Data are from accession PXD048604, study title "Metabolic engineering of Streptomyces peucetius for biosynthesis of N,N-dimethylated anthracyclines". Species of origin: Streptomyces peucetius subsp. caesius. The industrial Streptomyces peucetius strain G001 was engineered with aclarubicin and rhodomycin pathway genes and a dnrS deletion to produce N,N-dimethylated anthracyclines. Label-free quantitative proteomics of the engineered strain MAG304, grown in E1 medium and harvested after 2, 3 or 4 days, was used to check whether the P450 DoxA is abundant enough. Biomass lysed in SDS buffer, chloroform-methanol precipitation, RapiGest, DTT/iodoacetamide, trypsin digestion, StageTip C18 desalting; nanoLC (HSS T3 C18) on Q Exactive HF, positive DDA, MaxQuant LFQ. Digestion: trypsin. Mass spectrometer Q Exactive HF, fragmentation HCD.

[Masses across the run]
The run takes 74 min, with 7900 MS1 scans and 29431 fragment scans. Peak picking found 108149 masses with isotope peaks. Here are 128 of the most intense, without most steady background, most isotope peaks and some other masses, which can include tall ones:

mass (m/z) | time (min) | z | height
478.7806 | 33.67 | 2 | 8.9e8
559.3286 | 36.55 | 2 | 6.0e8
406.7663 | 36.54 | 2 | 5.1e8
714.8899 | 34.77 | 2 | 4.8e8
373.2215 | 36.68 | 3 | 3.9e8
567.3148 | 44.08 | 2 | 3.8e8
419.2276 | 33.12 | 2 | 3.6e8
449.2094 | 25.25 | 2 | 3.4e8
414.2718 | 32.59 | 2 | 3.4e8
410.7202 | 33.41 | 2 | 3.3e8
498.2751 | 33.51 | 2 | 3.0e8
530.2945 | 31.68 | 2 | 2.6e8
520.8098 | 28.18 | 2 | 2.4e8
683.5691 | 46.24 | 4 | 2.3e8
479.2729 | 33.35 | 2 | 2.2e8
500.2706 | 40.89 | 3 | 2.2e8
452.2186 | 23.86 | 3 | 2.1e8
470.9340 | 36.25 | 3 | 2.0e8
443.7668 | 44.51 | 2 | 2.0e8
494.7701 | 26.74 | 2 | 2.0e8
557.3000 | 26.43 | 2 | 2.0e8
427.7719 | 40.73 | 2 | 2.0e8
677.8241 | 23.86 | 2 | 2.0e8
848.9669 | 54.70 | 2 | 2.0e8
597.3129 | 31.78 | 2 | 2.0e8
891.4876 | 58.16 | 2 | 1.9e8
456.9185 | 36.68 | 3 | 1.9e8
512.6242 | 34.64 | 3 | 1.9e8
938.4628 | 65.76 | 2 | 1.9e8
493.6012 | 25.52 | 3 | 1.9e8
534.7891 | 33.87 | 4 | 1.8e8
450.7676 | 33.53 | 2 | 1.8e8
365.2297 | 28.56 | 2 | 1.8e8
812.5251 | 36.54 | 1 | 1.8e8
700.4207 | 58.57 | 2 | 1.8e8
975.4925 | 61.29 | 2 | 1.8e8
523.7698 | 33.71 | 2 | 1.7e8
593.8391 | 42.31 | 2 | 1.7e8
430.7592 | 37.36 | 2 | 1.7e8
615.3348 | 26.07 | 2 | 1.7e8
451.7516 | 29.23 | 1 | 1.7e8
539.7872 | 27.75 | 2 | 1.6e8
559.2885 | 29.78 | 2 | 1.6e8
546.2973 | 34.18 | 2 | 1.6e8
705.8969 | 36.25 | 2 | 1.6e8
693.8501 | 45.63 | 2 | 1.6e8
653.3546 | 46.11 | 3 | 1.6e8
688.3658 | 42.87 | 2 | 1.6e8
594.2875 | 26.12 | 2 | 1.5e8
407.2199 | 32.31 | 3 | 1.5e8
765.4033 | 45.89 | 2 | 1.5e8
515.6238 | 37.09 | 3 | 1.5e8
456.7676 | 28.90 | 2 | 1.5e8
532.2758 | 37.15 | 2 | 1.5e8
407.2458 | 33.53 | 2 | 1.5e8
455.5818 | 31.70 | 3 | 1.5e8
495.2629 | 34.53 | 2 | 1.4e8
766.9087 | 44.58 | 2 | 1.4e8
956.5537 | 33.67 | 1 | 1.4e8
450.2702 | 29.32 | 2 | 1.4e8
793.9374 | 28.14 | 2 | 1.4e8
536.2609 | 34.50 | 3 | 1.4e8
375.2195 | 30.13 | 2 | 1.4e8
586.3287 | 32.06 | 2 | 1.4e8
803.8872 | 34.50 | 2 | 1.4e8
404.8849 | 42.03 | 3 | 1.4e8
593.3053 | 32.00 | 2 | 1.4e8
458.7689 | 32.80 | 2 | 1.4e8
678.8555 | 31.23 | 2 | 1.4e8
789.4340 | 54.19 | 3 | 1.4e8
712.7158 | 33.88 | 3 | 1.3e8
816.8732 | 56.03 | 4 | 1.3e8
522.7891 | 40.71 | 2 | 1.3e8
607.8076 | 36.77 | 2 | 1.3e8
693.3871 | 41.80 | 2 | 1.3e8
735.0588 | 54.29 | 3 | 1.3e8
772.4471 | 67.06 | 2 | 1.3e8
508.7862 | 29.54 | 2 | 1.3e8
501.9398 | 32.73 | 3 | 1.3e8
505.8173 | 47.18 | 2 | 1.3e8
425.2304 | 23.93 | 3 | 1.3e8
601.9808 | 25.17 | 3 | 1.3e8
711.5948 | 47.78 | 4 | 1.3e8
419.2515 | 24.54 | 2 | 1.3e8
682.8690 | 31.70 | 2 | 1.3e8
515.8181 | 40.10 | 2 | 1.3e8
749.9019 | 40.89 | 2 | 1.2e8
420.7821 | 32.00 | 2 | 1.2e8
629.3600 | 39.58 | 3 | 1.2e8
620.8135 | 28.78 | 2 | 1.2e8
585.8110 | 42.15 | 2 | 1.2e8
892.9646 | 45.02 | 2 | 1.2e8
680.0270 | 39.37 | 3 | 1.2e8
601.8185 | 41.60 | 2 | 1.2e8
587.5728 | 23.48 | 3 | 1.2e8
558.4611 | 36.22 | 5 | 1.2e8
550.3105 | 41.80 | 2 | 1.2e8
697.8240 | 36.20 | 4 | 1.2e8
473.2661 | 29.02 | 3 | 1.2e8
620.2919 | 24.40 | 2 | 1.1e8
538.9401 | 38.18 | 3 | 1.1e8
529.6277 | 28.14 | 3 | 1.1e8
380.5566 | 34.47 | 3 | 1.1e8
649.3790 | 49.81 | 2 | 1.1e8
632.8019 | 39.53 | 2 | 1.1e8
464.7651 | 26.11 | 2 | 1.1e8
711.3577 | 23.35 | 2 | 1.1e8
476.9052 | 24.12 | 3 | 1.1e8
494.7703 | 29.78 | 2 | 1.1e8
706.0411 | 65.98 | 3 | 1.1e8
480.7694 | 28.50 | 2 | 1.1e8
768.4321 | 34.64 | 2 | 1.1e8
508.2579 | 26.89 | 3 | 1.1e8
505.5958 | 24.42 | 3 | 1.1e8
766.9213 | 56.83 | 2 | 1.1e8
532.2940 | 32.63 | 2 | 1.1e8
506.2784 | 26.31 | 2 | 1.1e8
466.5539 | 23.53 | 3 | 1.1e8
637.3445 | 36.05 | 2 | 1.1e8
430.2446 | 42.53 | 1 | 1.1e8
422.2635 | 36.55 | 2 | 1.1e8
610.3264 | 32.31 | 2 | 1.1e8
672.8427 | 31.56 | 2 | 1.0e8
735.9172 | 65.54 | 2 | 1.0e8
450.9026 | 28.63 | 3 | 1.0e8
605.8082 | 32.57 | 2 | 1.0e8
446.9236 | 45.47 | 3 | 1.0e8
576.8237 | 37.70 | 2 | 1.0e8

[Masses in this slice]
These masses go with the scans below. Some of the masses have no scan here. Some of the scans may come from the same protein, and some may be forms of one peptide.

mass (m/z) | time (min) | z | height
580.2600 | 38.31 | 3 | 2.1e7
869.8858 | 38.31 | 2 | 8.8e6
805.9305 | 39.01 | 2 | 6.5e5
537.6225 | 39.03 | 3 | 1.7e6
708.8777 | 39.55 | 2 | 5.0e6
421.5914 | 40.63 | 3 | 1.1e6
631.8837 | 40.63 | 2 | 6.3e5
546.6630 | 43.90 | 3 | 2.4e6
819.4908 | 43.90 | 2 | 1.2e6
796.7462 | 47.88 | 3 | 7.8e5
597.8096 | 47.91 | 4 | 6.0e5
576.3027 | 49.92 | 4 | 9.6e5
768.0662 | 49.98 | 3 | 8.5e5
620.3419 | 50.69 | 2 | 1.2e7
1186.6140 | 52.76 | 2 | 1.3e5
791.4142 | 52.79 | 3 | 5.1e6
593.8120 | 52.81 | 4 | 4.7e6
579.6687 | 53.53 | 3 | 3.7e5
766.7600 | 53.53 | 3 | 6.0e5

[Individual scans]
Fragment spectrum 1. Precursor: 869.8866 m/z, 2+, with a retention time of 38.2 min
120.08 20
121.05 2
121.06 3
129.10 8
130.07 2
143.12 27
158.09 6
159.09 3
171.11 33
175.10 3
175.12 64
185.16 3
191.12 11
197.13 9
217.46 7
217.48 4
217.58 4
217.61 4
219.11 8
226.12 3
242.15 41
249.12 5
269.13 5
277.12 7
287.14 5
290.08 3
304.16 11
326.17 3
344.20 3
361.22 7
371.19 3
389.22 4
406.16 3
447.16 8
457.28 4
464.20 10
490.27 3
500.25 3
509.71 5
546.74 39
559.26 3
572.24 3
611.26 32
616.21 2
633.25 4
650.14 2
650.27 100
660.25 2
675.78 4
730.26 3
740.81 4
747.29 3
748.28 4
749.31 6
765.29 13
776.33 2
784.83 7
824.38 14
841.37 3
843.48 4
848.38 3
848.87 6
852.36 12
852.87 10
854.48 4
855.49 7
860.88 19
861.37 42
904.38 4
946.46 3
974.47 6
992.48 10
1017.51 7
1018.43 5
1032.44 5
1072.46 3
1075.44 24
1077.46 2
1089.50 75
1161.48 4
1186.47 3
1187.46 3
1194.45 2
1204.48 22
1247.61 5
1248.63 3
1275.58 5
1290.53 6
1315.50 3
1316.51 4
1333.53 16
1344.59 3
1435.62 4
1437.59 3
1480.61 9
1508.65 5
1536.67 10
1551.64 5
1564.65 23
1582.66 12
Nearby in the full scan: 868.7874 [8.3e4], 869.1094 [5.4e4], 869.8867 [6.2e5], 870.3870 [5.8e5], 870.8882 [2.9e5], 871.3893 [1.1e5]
Proposed peptides: {"GLAFEEGNRDWC[+57.0215]ER": "99%"}
Explained peaks:
- y1, 175.12
- y2, 304.16
- y3, 464.20
- y4, 650.27
- y5, 765.29
- y8++, 546.74
- y9++, 611.26
- y10++, 675.78
- y11++, 749.31
- y12++, 784.83
- y13++, 841.37
- b2, 171.11
- b3, 242.15
- b4, 389.22
- b9, 974.47
- b10, 1089.50
- b11, 1275.58
- b12, 1435.62
- b13, 1564.65
- y1-NH3, 158.09
- y2-NH3, 287.14
- y3-NH3, 447.16
- y4-NH3, 633.25
- y5-H2O, 747.29
- y5-NH3, 748.28
- y6-NH3, 904.38
- y7-NH3++, 509.71
- y8-NH3, 1075.44
- y9-NH3, 1204.48
- y10-NH3, 1333.53
- y11-NH3, 1480.61
- y11-NH3++, 740.81
- y12-NH3, 1551.64
- b5-H2O, 500.25
- b10-NH3, 1072.46
- a2, 143.12
- a4, 361.22
- a13, 1536.67
- p-H2O++, 860.88
- p-NH3++, 861.37
- internal AF-CO, 191.12
- internal AF, 219.11
- internal FE-CO, 249.12
- internal FE, 277.12
- internal C[+57.0215]E, 290.08
- internal FEE, 406.16
- immonium F, 120.08
- immonium W, 159.09

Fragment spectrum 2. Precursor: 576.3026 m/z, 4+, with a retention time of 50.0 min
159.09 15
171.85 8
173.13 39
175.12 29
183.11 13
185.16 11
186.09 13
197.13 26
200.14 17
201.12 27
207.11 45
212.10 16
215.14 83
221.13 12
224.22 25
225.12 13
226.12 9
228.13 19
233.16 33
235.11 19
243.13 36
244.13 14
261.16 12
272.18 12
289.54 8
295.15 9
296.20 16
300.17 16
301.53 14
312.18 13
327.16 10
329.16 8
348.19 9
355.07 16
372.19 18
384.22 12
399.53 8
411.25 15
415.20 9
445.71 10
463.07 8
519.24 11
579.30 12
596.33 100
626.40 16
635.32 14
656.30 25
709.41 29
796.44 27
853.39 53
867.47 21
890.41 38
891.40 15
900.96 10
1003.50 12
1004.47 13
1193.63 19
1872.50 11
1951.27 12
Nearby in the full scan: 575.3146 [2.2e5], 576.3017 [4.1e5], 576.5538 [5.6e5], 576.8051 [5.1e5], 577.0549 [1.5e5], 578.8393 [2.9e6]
Proposed peptides: {"ELFLSFEDKPSAAASIGQVHR": "90%"}
Explained peaks:
- y1, 175.12
- y2, 312.18
- y3, 411.25
- y5, 596.33
- y6, 709.41
- y7, 796.44
- y8, 867.47
- y12, 1193.63
- b2, 243.13
- y2-NH3, 295.15
- y5-NH3, 579.30
- b2-H2O, 225.12
- b3-H2O, 372.19
- a2, 215.14
- internal PSAA, 327.16
- internal KPSA, 384.22

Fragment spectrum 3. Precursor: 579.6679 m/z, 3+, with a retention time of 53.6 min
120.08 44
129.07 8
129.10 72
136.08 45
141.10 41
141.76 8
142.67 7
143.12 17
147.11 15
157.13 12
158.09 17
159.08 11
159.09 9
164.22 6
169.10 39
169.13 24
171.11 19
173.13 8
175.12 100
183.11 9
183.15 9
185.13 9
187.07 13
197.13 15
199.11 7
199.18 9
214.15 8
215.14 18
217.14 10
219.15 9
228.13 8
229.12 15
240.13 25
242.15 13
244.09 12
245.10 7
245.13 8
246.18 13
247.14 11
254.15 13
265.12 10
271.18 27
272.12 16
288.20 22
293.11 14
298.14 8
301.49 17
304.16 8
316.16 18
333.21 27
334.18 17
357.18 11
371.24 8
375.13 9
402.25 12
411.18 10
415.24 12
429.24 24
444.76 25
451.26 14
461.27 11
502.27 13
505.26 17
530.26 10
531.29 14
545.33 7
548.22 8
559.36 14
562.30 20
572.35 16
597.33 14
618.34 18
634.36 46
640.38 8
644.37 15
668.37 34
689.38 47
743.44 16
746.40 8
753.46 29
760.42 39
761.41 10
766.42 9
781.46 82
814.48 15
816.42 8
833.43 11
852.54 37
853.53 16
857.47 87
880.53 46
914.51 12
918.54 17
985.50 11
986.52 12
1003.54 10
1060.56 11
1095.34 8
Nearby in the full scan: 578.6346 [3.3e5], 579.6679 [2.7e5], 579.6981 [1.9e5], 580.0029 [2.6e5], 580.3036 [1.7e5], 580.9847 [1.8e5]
Proposed peptides: {"ITRPEALVPAALQAMR": "99%"}
Explained peaks:
- y1, 175.12
- y4, 505.26
- y5, 618.34
- y6, 689.38
- y7, 760.42
- y8, 857.47
- y8++, 429.24
- b2, 215.14
- b3, 371.24
- b5, 597.33
- b6, 668.37
- b7, 781.46
- b8, 880.53
- y1-NH3, 158.09
- b2-H2O, 197.13
- b4-NH3, 451.26
- a6, 640.38
- a7, 753.46
- internal PAA, 240.13
- internal PEA, 298.14

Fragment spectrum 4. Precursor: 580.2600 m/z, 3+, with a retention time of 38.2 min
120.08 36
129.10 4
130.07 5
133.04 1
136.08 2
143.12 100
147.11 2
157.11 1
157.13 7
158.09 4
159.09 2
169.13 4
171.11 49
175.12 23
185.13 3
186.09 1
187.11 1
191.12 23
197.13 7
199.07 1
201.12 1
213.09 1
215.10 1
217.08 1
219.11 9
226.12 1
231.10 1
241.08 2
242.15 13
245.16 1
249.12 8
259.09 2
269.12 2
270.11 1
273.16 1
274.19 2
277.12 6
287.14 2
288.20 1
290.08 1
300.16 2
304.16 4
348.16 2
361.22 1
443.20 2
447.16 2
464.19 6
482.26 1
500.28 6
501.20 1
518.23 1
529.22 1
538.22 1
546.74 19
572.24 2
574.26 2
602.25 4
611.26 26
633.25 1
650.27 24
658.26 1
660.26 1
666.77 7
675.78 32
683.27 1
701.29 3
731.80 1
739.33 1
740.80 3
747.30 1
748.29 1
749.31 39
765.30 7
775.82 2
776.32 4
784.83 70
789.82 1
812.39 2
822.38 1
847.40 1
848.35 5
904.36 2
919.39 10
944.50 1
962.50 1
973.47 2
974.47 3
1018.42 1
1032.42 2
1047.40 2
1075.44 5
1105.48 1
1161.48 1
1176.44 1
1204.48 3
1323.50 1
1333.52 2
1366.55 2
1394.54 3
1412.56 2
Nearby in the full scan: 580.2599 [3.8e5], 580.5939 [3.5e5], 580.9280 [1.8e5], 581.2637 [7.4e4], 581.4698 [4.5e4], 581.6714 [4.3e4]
Same neutral mass as scan 1, at another charge and at about the same time. Shared peaks include scan 1's y3, y4, y5, y8++, y9++, y10++, y11++ and y12++.
Proposed peptides: {"GLAFEEGNRDWC[+57.0215]ER": "99%"}
Explained peaks:
- y1, 175.12
- y2, 304.16
- y3, 464.19
- y4, 650.27
- y5, 765.30
- y7++, 518.23
- y8++, 546.74
- y9++, 611.26
- y10++, 675.78
- y11++, 749.31
- y12++, 784.83
- b2, 171.11
- b3, 242.15
- b9, 974.47
- y1-H2O, 157.11
- y1-NH3, 158.09
- y2-NH3, 287.14
- y3-NH3, 447.16
- y4-NH3, 633.25
- y7-NH3, 1018.42
- y8-NH3, 1075.44
- y8-NH3++, 538.22
- y9-NH3, 1204.48
- y9-H2O++, 602.25
- y10-NH3, 1333.52
- y10-H2O++, 666.77
- y11-NH3++, 740.80
- y12-H2O++, 775.82
- y12-NH3++, 776.32
- a2, 143.12
- p-H2O+++, 574.26
- internal LA-CO, 157.13
- internal LA, 185.13
- internal AF-CO, 191.12
- internal AF, 219.11
- internal EE-CO, 231.10
- internal EE-H2O, 241.08
- internal FE-CO, 249.12
- internal EE, 259.09
- internal FE, 277.12
- internal C[+57.0215]E, 290.08
- internal AFE, 348.16
- internal GNRD, 443.20
- immonium F, 120.08
- immonium C(cam), 133.04
- immonium W, 159.09

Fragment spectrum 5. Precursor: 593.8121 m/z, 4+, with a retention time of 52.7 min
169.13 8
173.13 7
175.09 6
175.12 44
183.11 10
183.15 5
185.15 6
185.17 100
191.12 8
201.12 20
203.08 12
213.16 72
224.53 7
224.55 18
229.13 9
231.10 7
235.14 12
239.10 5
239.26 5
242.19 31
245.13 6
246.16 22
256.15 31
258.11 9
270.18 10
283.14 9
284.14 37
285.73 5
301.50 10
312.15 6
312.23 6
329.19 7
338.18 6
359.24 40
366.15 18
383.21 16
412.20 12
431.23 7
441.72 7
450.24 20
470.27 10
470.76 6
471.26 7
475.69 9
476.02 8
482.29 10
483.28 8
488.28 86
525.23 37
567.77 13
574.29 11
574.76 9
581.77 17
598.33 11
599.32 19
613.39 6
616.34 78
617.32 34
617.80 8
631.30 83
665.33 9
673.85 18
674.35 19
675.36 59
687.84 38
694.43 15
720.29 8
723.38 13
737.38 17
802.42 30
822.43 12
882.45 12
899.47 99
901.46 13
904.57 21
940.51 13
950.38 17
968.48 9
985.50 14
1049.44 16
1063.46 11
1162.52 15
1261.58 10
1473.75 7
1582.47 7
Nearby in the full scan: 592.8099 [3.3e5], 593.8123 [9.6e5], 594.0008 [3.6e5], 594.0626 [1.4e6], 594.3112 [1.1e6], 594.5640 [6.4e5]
Proposed peptides: {"IVVTEMEHHANLVPWQELAR": "99%"}
Explained peaks:
- y1, 175.12
- y2, 246.16
- y3, 359.24
- y4, 488.28
- y5, 616.34
- y6, 802.42
- y7, 899.47
- y7++, 450.24
- b2, 213.16
- b3, 312.23
- b10++, 574.29
- b11, 1261.58
- b11++, 631.30
- b12++, 687.84
- b13, 1473.75
- b13++, 737.38
- y2-NH3, 229.13
- y4-H2O, 470.27
- y4-NH3, 471.26
- y5-H2O, 598.33
- y5-NH3, 599.32
- y7-NH3, 882.45
- y7-NH3++, 441.72
- a2, 185.17
- internal VT-CO, 173.13
- internal VT-H2O, 183.11
- internal VT, 201.12
- internal TE, 231.10
- internal PW-CO, 256.15
- internal QE, 258.11
- internal PW, 284.14
- internal PWQ, 412.20

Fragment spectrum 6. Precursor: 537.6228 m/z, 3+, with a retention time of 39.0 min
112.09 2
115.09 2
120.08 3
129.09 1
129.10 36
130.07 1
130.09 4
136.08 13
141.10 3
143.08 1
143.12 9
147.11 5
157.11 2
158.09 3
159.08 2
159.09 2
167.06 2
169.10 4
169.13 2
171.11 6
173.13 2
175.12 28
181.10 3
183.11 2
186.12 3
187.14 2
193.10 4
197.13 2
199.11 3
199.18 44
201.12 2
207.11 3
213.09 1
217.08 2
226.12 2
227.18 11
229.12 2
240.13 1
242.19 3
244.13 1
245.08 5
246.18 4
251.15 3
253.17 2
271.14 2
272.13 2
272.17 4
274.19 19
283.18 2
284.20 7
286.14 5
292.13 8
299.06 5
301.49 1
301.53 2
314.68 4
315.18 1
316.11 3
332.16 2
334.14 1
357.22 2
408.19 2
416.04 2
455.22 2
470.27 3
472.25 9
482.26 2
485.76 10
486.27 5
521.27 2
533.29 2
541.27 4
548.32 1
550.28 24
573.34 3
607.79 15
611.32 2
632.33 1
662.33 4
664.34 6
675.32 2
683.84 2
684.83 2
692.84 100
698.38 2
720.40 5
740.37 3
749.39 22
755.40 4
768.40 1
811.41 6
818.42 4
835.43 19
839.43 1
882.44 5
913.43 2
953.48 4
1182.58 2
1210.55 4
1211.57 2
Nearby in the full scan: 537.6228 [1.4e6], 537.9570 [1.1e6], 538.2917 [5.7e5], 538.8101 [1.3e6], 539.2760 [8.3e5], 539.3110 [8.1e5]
Proposed peptides: {"LLGLDEAAAERPAER": "99%"}
Explained peaks:
- y1, 175.12
- y4, 472.25
- y5++, 314.68
- y9++, 485.76
- y10++, 550.28
- y11++, 607.79
- y12++, 664.34
- y13++, 692.84
- y14++, 749.39
- b2, 227.18
- b3, 284.20
- y1-H2O, 157.11
- y1-NH3, 158.09
- y4-NH3, 455.22
- y5-NH3, 611.32
- y6-NH3, 740.37
- y7-NH3, 811.41
- y8-NH3, 882.44
- y9-NH3, 953.48
- y10-H2O++, 541.27
- y13-H2O++, 683.84
- a2, 199.18
- internal AA-CO, 115.09
- internal PA-CO, 141.10
- internal AA, 143.08
- internal LG-CO, 143.12
- internal PA, 169.10
- internal LG, 171.11
- internal LD-CO, 201.12
- internal DE-CO, 217.08
- internal LD, 229.12
- internal DE, 245.08
- internal EAA, 272.13
- internal GLD, 286.14
- internal DEA, 316.11
- immonium R-NH3, 112.09

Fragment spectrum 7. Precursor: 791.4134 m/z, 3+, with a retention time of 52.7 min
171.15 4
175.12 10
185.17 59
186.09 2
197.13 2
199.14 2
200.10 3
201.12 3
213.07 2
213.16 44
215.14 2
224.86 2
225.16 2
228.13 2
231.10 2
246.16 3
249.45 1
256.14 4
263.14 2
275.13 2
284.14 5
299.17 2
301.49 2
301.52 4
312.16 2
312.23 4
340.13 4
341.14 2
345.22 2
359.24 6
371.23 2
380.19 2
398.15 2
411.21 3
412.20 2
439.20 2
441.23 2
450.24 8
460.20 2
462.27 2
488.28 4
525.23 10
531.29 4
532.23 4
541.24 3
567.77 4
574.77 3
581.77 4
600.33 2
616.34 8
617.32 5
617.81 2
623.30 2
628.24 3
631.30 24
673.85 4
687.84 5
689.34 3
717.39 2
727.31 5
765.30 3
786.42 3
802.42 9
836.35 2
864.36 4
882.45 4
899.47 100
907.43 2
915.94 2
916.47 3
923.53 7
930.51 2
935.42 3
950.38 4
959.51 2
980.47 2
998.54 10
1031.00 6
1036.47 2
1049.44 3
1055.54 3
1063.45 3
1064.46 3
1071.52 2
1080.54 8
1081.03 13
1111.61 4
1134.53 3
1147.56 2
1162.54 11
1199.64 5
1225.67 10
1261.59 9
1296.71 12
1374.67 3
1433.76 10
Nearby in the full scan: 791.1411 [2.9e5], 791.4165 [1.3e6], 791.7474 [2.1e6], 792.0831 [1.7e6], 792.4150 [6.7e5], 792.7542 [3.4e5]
The same neutral mass as scan 5, at another charge and at about the same time. Recurring here: scan 5's b12++, y1, y2, y3, y4, y5, y7 and y7++.
Proposed peptides: {"IVVTEMEHHANLVPWQELAR": "99%"}
Explained peaks:
- y1, 175.12
- y2, 246.16
- y3, 359.24
- y4, 488.28
- y5, 616.34
- y7, 899.47
- y7++, 450.24
- y8, 998.54
- y10, 1225.67
- y11, 1296.71
- y12, 1433.76
- y12++, 717.39
- y15++, 915.94
- y16++, 980.47
- y17++, 1031.00
- y18++, 1080.54
- b2, 213.16
- b3, 312.23
- b10, 1147.56
- b11, 1261.59
- b11++, 631.30
- b12, 1374.67
- b12++, 687.84
- y7-NH3, 882.45
- y7-H2O++, 441.23
- y15-NH3++, 907.43
- y18-H2O++, 1071.52
- a2, 185.17
- internal VV-CO, 171.15
- internal AN, 186.09
- internal VP, 197.13
- internal VV, 199.14
- internal VT, 201.12
- internal TE, 231.10
- internal PW-CO, 256.14
- internal HH, 275.13
- internal PW, 284.14
- internal ANL, 299.17
- internal PWQE, 541.24

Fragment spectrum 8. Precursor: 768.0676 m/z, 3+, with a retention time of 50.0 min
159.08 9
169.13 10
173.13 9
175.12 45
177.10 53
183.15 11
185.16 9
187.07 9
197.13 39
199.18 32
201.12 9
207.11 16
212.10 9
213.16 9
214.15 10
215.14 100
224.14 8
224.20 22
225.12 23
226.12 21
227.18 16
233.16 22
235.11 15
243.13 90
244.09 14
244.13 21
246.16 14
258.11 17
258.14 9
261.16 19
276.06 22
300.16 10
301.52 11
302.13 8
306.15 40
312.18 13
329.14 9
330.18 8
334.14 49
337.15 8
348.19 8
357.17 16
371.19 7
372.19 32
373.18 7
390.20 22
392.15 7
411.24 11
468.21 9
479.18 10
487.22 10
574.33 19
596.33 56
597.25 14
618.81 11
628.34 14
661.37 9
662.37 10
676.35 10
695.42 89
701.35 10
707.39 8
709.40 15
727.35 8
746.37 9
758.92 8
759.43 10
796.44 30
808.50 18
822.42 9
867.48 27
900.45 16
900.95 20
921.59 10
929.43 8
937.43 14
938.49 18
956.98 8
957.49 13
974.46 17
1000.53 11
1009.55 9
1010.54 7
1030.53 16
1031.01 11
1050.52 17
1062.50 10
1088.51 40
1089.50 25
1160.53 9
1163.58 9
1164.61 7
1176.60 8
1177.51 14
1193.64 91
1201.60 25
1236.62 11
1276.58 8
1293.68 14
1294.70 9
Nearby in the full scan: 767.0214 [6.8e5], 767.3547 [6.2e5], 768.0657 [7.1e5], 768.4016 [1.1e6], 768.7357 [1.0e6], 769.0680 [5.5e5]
The same neutral mass as scan 2, at another charge and at about the same time. Recurring here: that scan's y1, y2, y3, y5, y6, y7, y8 and y12.
Proposed peptides: {"ELFLSFEDKPSAAASIGQVHR": "99%"}
Explained peaks:
- y1, 175.12
- y2, 312.18
- y3, 411.24
- y5, 596.33
- y6, 709.40
- y7, 796.44
- y8, 867.48
- y10, 1009.55
- y12, 1193.64
- y13++, 661.37
- y17++, 900.45
- y18++, 956.98
- y19++, 1030.53
- b2, 243.13
- b3, 390.20
- y12-NH3, 1176.60
- b2-H2O, 225.12
- b3-H2O, 372.19
- a2, 215.14
- internal SIG, 258.14
- internal FLS-H2O, 330.18
- internal FLS, 348.19
- internal FED, 392.15
- internal SFED, 479.18
- y17++ iso1, 900.95
- y18++ iso1, 957.49

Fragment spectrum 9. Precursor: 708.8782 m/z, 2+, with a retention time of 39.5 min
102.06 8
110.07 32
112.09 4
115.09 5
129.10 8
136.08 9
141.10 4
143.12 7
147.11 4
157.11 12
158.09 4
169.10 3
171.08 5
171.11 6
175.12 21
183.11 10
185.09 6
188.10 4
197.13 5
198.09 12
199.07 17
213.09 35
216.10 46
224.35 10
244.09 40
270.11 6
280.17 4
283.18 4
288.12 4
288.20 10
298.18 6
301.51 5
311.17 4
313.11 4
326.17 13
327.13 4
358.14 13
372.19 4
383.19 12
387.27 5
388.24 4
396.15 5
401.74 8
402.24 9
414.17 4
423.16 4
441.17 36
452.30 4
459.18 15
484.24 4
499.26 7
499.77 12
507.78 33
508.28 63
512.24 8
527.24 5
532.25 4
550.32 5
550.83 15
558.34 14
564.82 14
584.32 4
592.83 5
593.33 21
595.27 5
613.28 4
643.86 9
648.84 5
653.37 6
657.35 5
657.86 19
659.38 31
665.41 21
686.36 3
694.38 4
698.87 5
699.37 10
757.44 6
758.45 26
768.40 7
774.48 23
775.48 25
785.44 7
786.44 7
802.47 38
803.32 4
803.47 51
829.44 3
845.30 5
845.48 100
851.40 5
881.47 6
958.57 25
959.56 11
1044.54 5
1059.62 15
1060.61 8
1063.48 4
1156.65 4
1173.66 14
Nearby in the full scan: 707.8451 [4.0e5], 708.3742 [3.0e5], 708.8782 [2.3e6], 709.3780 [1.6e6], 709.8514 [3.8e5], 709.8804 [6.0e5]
Proposed peptides: {"[+57.0215]-GENTISVTGNVLR": "65%", "GE[+57.0215]NTISVTGNVLR": "5%"}
Too few site-determining ions to place the modification firmly.
Explained peaks, taking the likeliest candidate:
- y1, 175.12
- y2, 288.20
- y3, 387.27
- y5, 558.34
- y6, 659.38
- y7, 758.45
- y8, 845.48
- y9, 958.57
- y10, 1059.62
- y11, 1173.66
- b2, 244.09
- b3, 358.14
- b4, 459.18
- y1-H2O, 157.11
- y1-NH3, 158.09
- b4-H2O, 441.17
- a2, 216.10
- internal VTGN, 372.19
- immonium E, 102.06
- immonium R-NH3, 112.09

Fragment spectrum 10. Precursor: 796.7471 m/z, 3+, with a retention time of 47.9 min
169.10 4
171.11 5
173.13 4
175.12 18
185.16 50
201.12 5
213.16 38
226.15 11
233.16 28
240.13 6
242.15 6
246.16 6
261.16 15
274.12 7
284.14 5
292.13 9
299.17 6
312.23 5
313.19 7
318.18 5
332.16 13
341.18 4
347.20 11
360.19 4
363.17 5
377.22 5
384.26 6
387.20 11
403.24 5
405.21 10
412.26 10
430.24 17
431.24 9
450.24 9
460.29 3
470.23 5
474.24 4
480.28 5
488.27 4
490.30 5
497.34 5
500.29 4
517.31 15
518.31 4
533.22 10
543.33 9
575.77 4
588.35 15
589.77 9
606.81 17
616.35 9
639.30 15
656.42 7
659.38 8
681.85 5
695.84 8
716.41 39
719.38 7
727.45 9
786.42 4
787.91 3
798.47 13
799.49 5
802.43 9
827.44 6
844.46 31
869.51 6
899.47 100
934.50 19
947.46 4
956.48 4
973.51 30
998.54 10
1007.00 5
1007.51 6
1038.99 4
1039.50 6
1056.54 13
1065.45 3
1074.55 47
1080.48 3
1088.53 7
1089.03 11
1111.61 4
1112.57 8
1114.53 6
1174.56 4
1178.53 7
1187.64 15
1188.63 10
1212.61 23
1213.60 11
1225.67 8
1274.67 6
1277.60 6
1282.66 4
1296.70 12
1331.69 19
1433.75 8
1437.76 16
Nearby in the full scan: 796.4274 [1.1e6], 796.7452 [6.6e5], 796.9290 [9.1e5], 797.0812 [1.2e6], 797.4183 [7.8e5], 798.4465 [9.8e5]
Compared with scan 5, the neutral mass is about 16.00 Da heavier. The peaks in common include scan 5's b2, b3, y1, y2, y5, y6, y7 and y7++. Moved by the same mass, divided by the ion's charge: that scan's b11 to 1277.60, b11++ to 639.30, b12++ to 695.84.
Proposed peptides: {"IVVTEM[+15.9949]EHHANLVPWQELAR": "99%"}
Explained peaks:
- y1, 175.12
- y2, 246.16
- y5, 616.35
- y6, 802.43
- y7, 899.47
- y7++, 450.24
- y8, 998.54
- y10, 1225.67
- y11, 1296.70
- y17++, 1038.99
- y18++, 1088.53
- b2, 213.16
- b3, 312.23
- b11, 1277.60
- b11++, 639.30
- b12++, 695.84
- y17-CH4SO++, 1007.00
- y18-CH4SO++, 1056.54
- b11-CH4SO, 1213.60
- a2, 185.16
- internal ANL, 299.17
- y17++ iso1, 1039.50
- y18++ iso1, 1089.03
Further peaks fit a co-eluting peptide: LFGSLTEQGAAGLTAR [z=2] - b2 261.16, b3 318.18, y3 347.20, b4 405.21, y4 460.29, y5 517.31, y6 588.35, y7 659.38, y8 716.41, y9 844.46, y10 973.51, y11 1074.55, y12 1187.64, y13 1274.67, y14 1331.69

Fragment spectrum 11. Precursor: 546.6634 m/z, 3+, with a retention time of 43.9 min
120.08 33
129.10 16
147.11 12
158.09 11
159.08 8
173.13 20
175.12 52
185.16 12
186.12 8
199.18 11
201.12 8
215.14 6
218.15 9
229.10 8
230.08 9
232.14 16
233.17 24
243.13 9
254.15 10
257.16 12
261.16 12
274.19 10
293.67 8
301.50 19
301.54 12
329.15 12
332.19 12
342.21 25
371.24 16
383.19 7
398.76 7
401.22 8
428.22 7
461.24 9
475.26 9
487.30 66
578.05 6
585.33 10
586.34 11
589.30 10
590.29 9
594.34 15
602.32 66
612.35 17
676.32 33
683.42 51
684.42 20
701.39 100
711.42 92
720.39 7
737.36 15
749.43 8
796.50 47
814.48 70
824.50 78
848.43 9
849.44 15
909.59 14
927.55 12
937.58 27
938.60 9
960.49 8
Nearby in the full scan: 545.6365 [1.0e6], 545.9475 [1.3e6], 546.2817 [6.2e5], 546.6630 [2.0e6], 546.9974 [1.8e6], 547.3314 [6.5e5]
Proposed peptides: {"LTRPGSVIIVDNVVR": "99%"}
Explained peaks:
- y1, 175.12
- y2, 274.19
- y4, 487.30
- y5, 602.32
- y6, 701.39
- y7, 814.48
- y8, 927.55
- b2, 215.14
- b3, 371.24
- b3++, 186.12
- b6, 612.35
- b7, 711.42
- b8, 824.50
- b9, 937.58
- y1-NH3, 158.09
- y2-NH3, 257.16
- b5-H2O++, 254.15
- b6-H2O, 594.34
- a7, 683.42
- a8, 796.50
- a9, 909.59
- internal DN, 230.08
- internal VDN, 329.15
- internal VDNV, 428.22

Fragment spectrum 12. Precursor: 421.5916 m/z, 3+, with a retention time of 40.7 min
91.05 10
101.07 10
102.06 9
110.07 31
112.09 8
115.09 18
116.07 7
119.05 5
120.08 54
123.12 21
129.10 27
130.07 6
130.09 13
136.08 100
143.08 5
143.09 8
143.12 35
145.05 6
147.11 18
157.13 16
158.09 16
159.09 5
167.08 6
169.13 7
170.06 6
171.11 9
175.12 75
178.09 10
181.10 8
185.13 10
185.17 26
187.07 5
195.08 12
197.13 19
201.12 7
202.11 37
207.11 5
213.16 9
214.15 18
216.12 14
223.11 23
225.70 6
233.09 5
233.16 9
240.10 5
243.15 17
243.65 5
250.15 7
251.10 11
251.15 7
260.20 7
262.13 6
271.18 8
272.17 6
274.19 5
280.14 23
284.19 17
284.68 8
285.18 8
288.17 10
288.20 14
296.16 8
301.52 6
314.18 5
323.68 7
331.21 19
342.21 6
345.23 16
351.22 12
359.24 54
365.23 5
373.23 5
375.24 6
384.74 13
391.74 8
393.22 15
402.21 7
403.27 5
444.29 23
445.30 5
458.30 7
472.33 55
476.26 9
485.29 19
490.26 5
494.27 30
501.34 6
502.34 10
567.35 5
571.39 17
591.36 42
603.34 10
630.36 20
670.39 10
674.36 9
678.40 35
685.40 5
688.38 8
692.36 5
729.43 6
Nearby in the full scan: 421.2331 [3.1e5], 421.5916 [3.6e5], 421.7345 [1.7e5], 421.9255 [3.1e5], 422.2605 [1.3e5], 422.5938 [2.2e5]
Proposed peptides: {"AAHITPTVIALR": "99%"}
Explained peaks:
- y1, 175.12
- y2, 288.20
- y3, 359.24
- y4, 472.33
- y5, 571.39
- b2, 143.08
- b3, 280.14
- b4, 393.22
- b5, 494.27
- b6++, 296.16
- b7, 692.36
- y1-NH3, 158.09
- y2-NH3, 271.18
- y3-NH3, 342.21
- b3-H2O, 262.13
- b5-H2O, 476.26
- b7-H2O, 674.36
- a2, 115.09
- a4, 365.23
- immonium H, 110.07
- immonium R-NH3, 112.09
Further peaks fit a co-eluting peptide: YSFIGVR [z=2] - b2 251.10, y2 274.19, y3 331.21, y4 444.29, y5 591.36, y6 678.40

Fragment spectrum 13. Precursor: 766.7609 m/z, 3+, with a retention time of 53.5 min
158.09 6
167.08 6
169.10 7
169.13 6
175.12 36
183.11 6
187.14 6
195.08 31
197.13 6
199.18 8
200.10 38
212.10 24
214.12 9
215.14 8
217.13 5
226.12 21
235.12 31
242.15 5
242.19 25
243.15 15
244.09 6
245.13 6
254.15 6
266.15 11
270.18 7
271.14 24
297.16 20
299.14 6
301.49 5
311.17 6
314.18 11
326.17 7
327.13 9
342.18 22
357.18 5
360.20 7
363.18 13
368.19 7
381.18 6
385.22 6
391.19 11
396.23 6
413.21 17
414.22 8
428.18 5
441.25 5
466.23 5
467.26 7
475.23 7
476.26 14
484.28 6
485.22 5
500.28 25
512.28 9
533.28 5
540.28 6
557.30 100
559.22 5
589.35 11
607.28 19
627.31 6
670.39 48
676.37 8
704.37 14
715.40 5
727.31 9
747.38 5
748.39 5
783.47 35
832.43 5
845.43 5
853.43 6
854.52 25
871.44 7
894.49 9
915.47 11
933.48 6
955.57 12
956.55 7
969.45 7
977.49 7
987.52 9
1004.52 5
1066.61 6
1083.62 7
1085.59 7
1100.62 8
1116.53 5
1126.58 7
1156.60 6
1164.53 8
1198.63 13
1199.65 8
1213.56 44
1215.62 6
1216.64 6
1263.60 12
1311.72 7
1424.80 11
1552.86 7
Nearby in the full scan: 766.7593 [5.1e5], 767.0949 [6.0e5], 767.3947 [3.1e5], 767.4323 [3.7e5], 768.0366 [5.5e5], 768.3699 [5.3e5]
Proposed peptides: {"AGAAAAVPHQLIDQTALLGPVER": "99%"}
Explained peaks:
- y1, 175.12
- y4, 500.28
- y5, 557.30
- y6, 670.39
- y7, 783.47
- y8, 854.52
- y9, 955.57
- y10, 1083.62
- y11, 1198.63
- y12, 1311.72
- y13, 1424.80
- y14, 1552.86
- y21++, 1085.59
- b3, 200.10
- b4, 271.14
- b5, 342.18
- b6, 413.21
- b7, 512.28
- b11, 987.52
- b12, 1100.62
- y1-NH3, 158.09
- y3-H2O, 385.22
- y5-NH3, 540.28
- y10-NH3, 1066.61
- a4, 243.15
- a5, 314.18
- internal VP-CO, 169.13
- internal VP, 197.13
- internal AAA, 214.12
- internal PH, 235.12
- internal QL, 242.15
- internal DQ, 244.09
- internal GPV, 254.15
- internal PVE, 326.17
- internal IDQ, 357.18
- internal PHQ, 363.18
- internal PHQL, 476.26
- internal PHQLI, 589.35
- internal PHQLID, 704.37

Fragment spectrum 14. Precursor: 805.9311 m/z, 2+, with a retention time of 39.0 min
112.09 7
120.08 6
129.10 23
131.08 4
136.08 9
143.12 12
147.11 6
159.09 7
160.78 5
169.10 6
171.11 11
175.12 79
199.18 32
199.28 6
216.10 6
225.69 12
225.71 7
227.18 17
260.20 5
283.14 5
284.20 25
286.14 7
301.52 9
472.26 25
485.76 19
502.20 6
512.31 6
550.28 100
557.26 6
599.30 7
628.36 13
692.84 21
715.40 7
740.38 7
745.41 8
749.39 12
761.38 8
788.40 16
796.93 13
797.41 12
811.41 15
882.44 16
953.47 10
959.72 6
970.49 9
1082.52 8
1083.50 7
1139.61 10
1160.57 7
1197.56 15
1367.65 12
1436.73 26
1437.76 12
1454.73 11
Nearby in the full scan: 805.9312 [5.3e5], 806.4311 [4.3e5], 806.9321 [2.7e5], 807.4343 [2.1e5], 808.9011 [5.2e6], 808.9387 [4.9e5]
Same neutral mass as scan 6, in a different charge state and at about the same time. The peaks in common include scan 6's b2, b3, y1, y4, y9++, y10++, y13++ and y14++.
Proposed peptides: {"LLGLDEAAAERPAER": "99%"}
Explained peaks:
- y1, 175.12
- y4, 472.26
- y9++, 485.76
- y10++, 550.28
- y13++, 692.84
- y14++, 749.39
- b2, 227.18
- b3, 284.20
- b5, 512.31
- b11, 1139.61
- b14, 1436.73
- y6-NH3, 740.38
- y7-NH3, 811.41
- y8-NH3, 882.44
- y9-NH3, 953.47
- y10-NH3, 1082.52
- y13-NH3, 1367.65
- a2, 199.18
- p-H2O++, 796.93
- internal LG-CO, 143.12
- internal PA, 169.10
- internal LG, 171.11
- internal GLD, 286.14
- immonium R-NH3, 112.09

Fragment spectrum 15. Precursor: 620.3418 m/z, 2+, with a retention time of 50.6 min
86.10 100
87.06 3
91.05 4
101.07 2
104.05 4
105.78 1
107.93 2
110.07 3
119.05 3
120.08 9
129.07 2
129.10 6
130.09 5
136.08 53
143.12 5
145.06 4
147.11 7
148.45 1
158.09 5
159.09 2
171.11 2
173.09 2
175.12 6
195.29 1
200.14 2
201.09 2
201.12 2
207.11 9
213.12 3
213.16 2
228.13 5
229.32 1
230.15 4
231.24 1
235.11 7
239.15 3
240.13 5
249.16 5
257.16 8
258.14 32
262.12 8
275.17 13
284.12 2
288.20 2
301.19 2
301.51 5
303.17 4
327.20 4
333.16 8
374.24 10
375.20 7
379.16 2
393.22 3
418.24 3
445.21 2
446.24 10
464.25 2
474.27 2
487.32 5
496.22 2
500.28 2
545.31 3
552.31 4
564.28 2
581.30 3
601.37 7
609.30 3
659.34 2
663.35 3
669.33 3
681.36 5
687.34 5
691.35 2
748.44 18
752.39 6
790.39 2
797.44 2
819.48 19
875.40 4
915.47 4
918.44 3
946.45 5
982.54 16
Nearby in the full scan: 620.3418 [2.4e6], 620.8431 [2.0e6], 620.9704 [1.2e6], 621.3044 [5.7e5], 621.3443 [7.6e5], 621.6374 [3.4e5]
Proposed peptides: {"SGIYAFNLVQK": "99%"}
Explained peaks:
- y1, 147.11
- y2, 275.17
- y3, 374.24
- y4, 487.32
- y5, 601.37
- y5++, 301.19
- y6, 748.44
- y7, 819.48
- y8, 982.54
- b2, 145.06
- b3, 258.14
- y1-H2O, 129.10
- y1-NH3, 130.09
- y2-H2O, 257.16
- b3-H2O, 240.13
- a3, 230.15
- internal GI-CO, 143.12
- internal GI, 171.11
- internal NL-CO, 200.14
- internal YA-CO, 207.11
- internal LV, 213.16
- internal NL, 228.13
- internal YA, 235.11
- internal FN, 262.12
- internal NLV, 327.20
- internal AFN, 333.16
- internal FNL, 375.20
- internal AFNL, 446.24
- internal FNLV, 474.27
- internal YAFN, 496.22
- immonium L/I, 86.10
- immonium N, 87.06
- immonium Q, 101.07
- immonium F, 120.08
- immonium Y, 136.08

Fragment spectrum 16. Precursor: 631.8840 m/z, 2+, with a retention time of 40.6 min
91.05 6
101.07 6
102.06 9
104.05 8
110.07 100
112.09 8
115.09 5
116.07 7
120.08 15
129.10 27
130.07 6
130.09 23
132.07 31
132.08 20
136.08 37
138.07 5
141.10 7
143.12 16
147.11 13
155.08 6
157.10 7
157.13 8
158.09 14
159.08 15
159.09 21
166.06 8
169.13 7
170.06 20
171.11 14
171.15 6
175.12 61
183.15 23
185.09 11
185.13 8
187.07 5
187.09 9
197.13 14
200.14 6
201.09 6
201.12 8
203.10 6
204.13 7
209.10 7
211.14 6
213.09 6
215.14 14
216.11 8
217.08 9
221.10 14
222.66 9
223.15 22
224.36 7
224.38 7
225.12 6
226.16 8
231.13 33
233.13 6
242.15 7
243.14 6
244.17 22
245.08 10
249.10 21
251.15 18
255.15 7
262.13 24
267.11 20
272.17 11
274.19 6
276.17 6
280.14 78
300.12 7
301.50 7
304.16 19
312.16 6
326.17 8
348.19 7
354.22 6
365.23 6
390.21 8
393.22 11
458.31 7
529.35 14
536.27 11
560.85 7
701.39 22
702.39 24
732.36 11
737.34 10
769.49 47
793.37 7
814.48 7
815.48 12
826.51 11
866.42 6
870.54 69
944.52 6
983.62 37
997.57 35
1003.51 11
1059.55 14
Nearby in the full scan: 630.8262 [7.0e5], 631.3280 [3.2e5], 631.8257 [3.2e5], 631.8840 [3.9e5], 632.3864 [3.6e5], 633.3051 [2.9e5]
Same neutral mass as scan 12, at another charge and at about the same time. The peaks in common include that scan's b3, b4 and y1.
Proposed peptides: {"AAHITPTVIALR": "90%"}
Explained peaks:
- y1, 175.12
- y7, 769.49
- y8, 870.54
- y9, 983.62
- y10++, 560.85
- b3, 280.14
- b4, 393.22
- y1-NH3, 158.09
- b3-H2O, 262.13
- a2, 115.09
- a4, 365.23
- immonium H, 110.07
- immonium R-NH3, 112.09
Further peaks fit a co-eluting peptide: TTDEIGDALAVR [z=2] - b2 203.10, y2 274.19, y4 458.31, y5 529.35, y7 701.39, y8 814.48

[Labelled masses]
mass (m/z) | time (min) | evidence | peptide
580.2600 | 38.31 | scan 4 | GLAFEEGNRDWC[+57.0215]ER
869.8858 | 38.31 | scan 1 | GLAFEEGNRDWC[+57.0215]ER
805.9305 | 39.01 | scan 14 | LLGLDEAAAERPAER
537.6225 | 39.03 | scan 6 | LLGLDEAAAERPAER
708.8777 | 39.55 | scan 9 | [+57.0215]-GENTISVTGNVLR (uncertain)
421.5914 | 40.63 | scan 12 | AAHITPTVIALR
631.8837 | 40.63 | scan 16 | AAHITPTVIALR
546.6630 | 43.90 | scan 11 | LTRPGSVIIVDNVVR
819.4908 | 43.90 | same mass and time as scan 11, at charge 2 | LTRPGSVIIVDNVVR
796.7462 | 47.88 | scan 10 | IVVTEM[+15.9949]EHHANLVPWQELAR
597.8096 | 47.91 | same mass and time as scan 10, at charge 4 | IVVTEM[+15.9949]EHHANLVPWQELAR
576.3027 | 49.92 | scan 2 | ELFLSFEDKPSAAASIGQVHR
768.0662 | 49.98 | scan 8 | ELFLSFEDKPSAAASIGQVHR
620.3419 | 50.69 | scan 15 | SGIYAFNLVQK
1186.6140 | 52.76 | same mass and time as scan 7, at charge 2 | IVVTEMEHHANLVPWQELAR
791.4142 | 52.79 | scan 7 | IVVTEMEHHANLVPWQELAR
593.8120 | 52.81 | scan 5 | IVVTEMEHHANLVPWQELAR
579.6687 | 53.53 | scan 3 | ITRPEALVPAALQAMR
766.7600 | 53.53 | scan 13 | AGAAAAVPHQLIDQTALLGPVER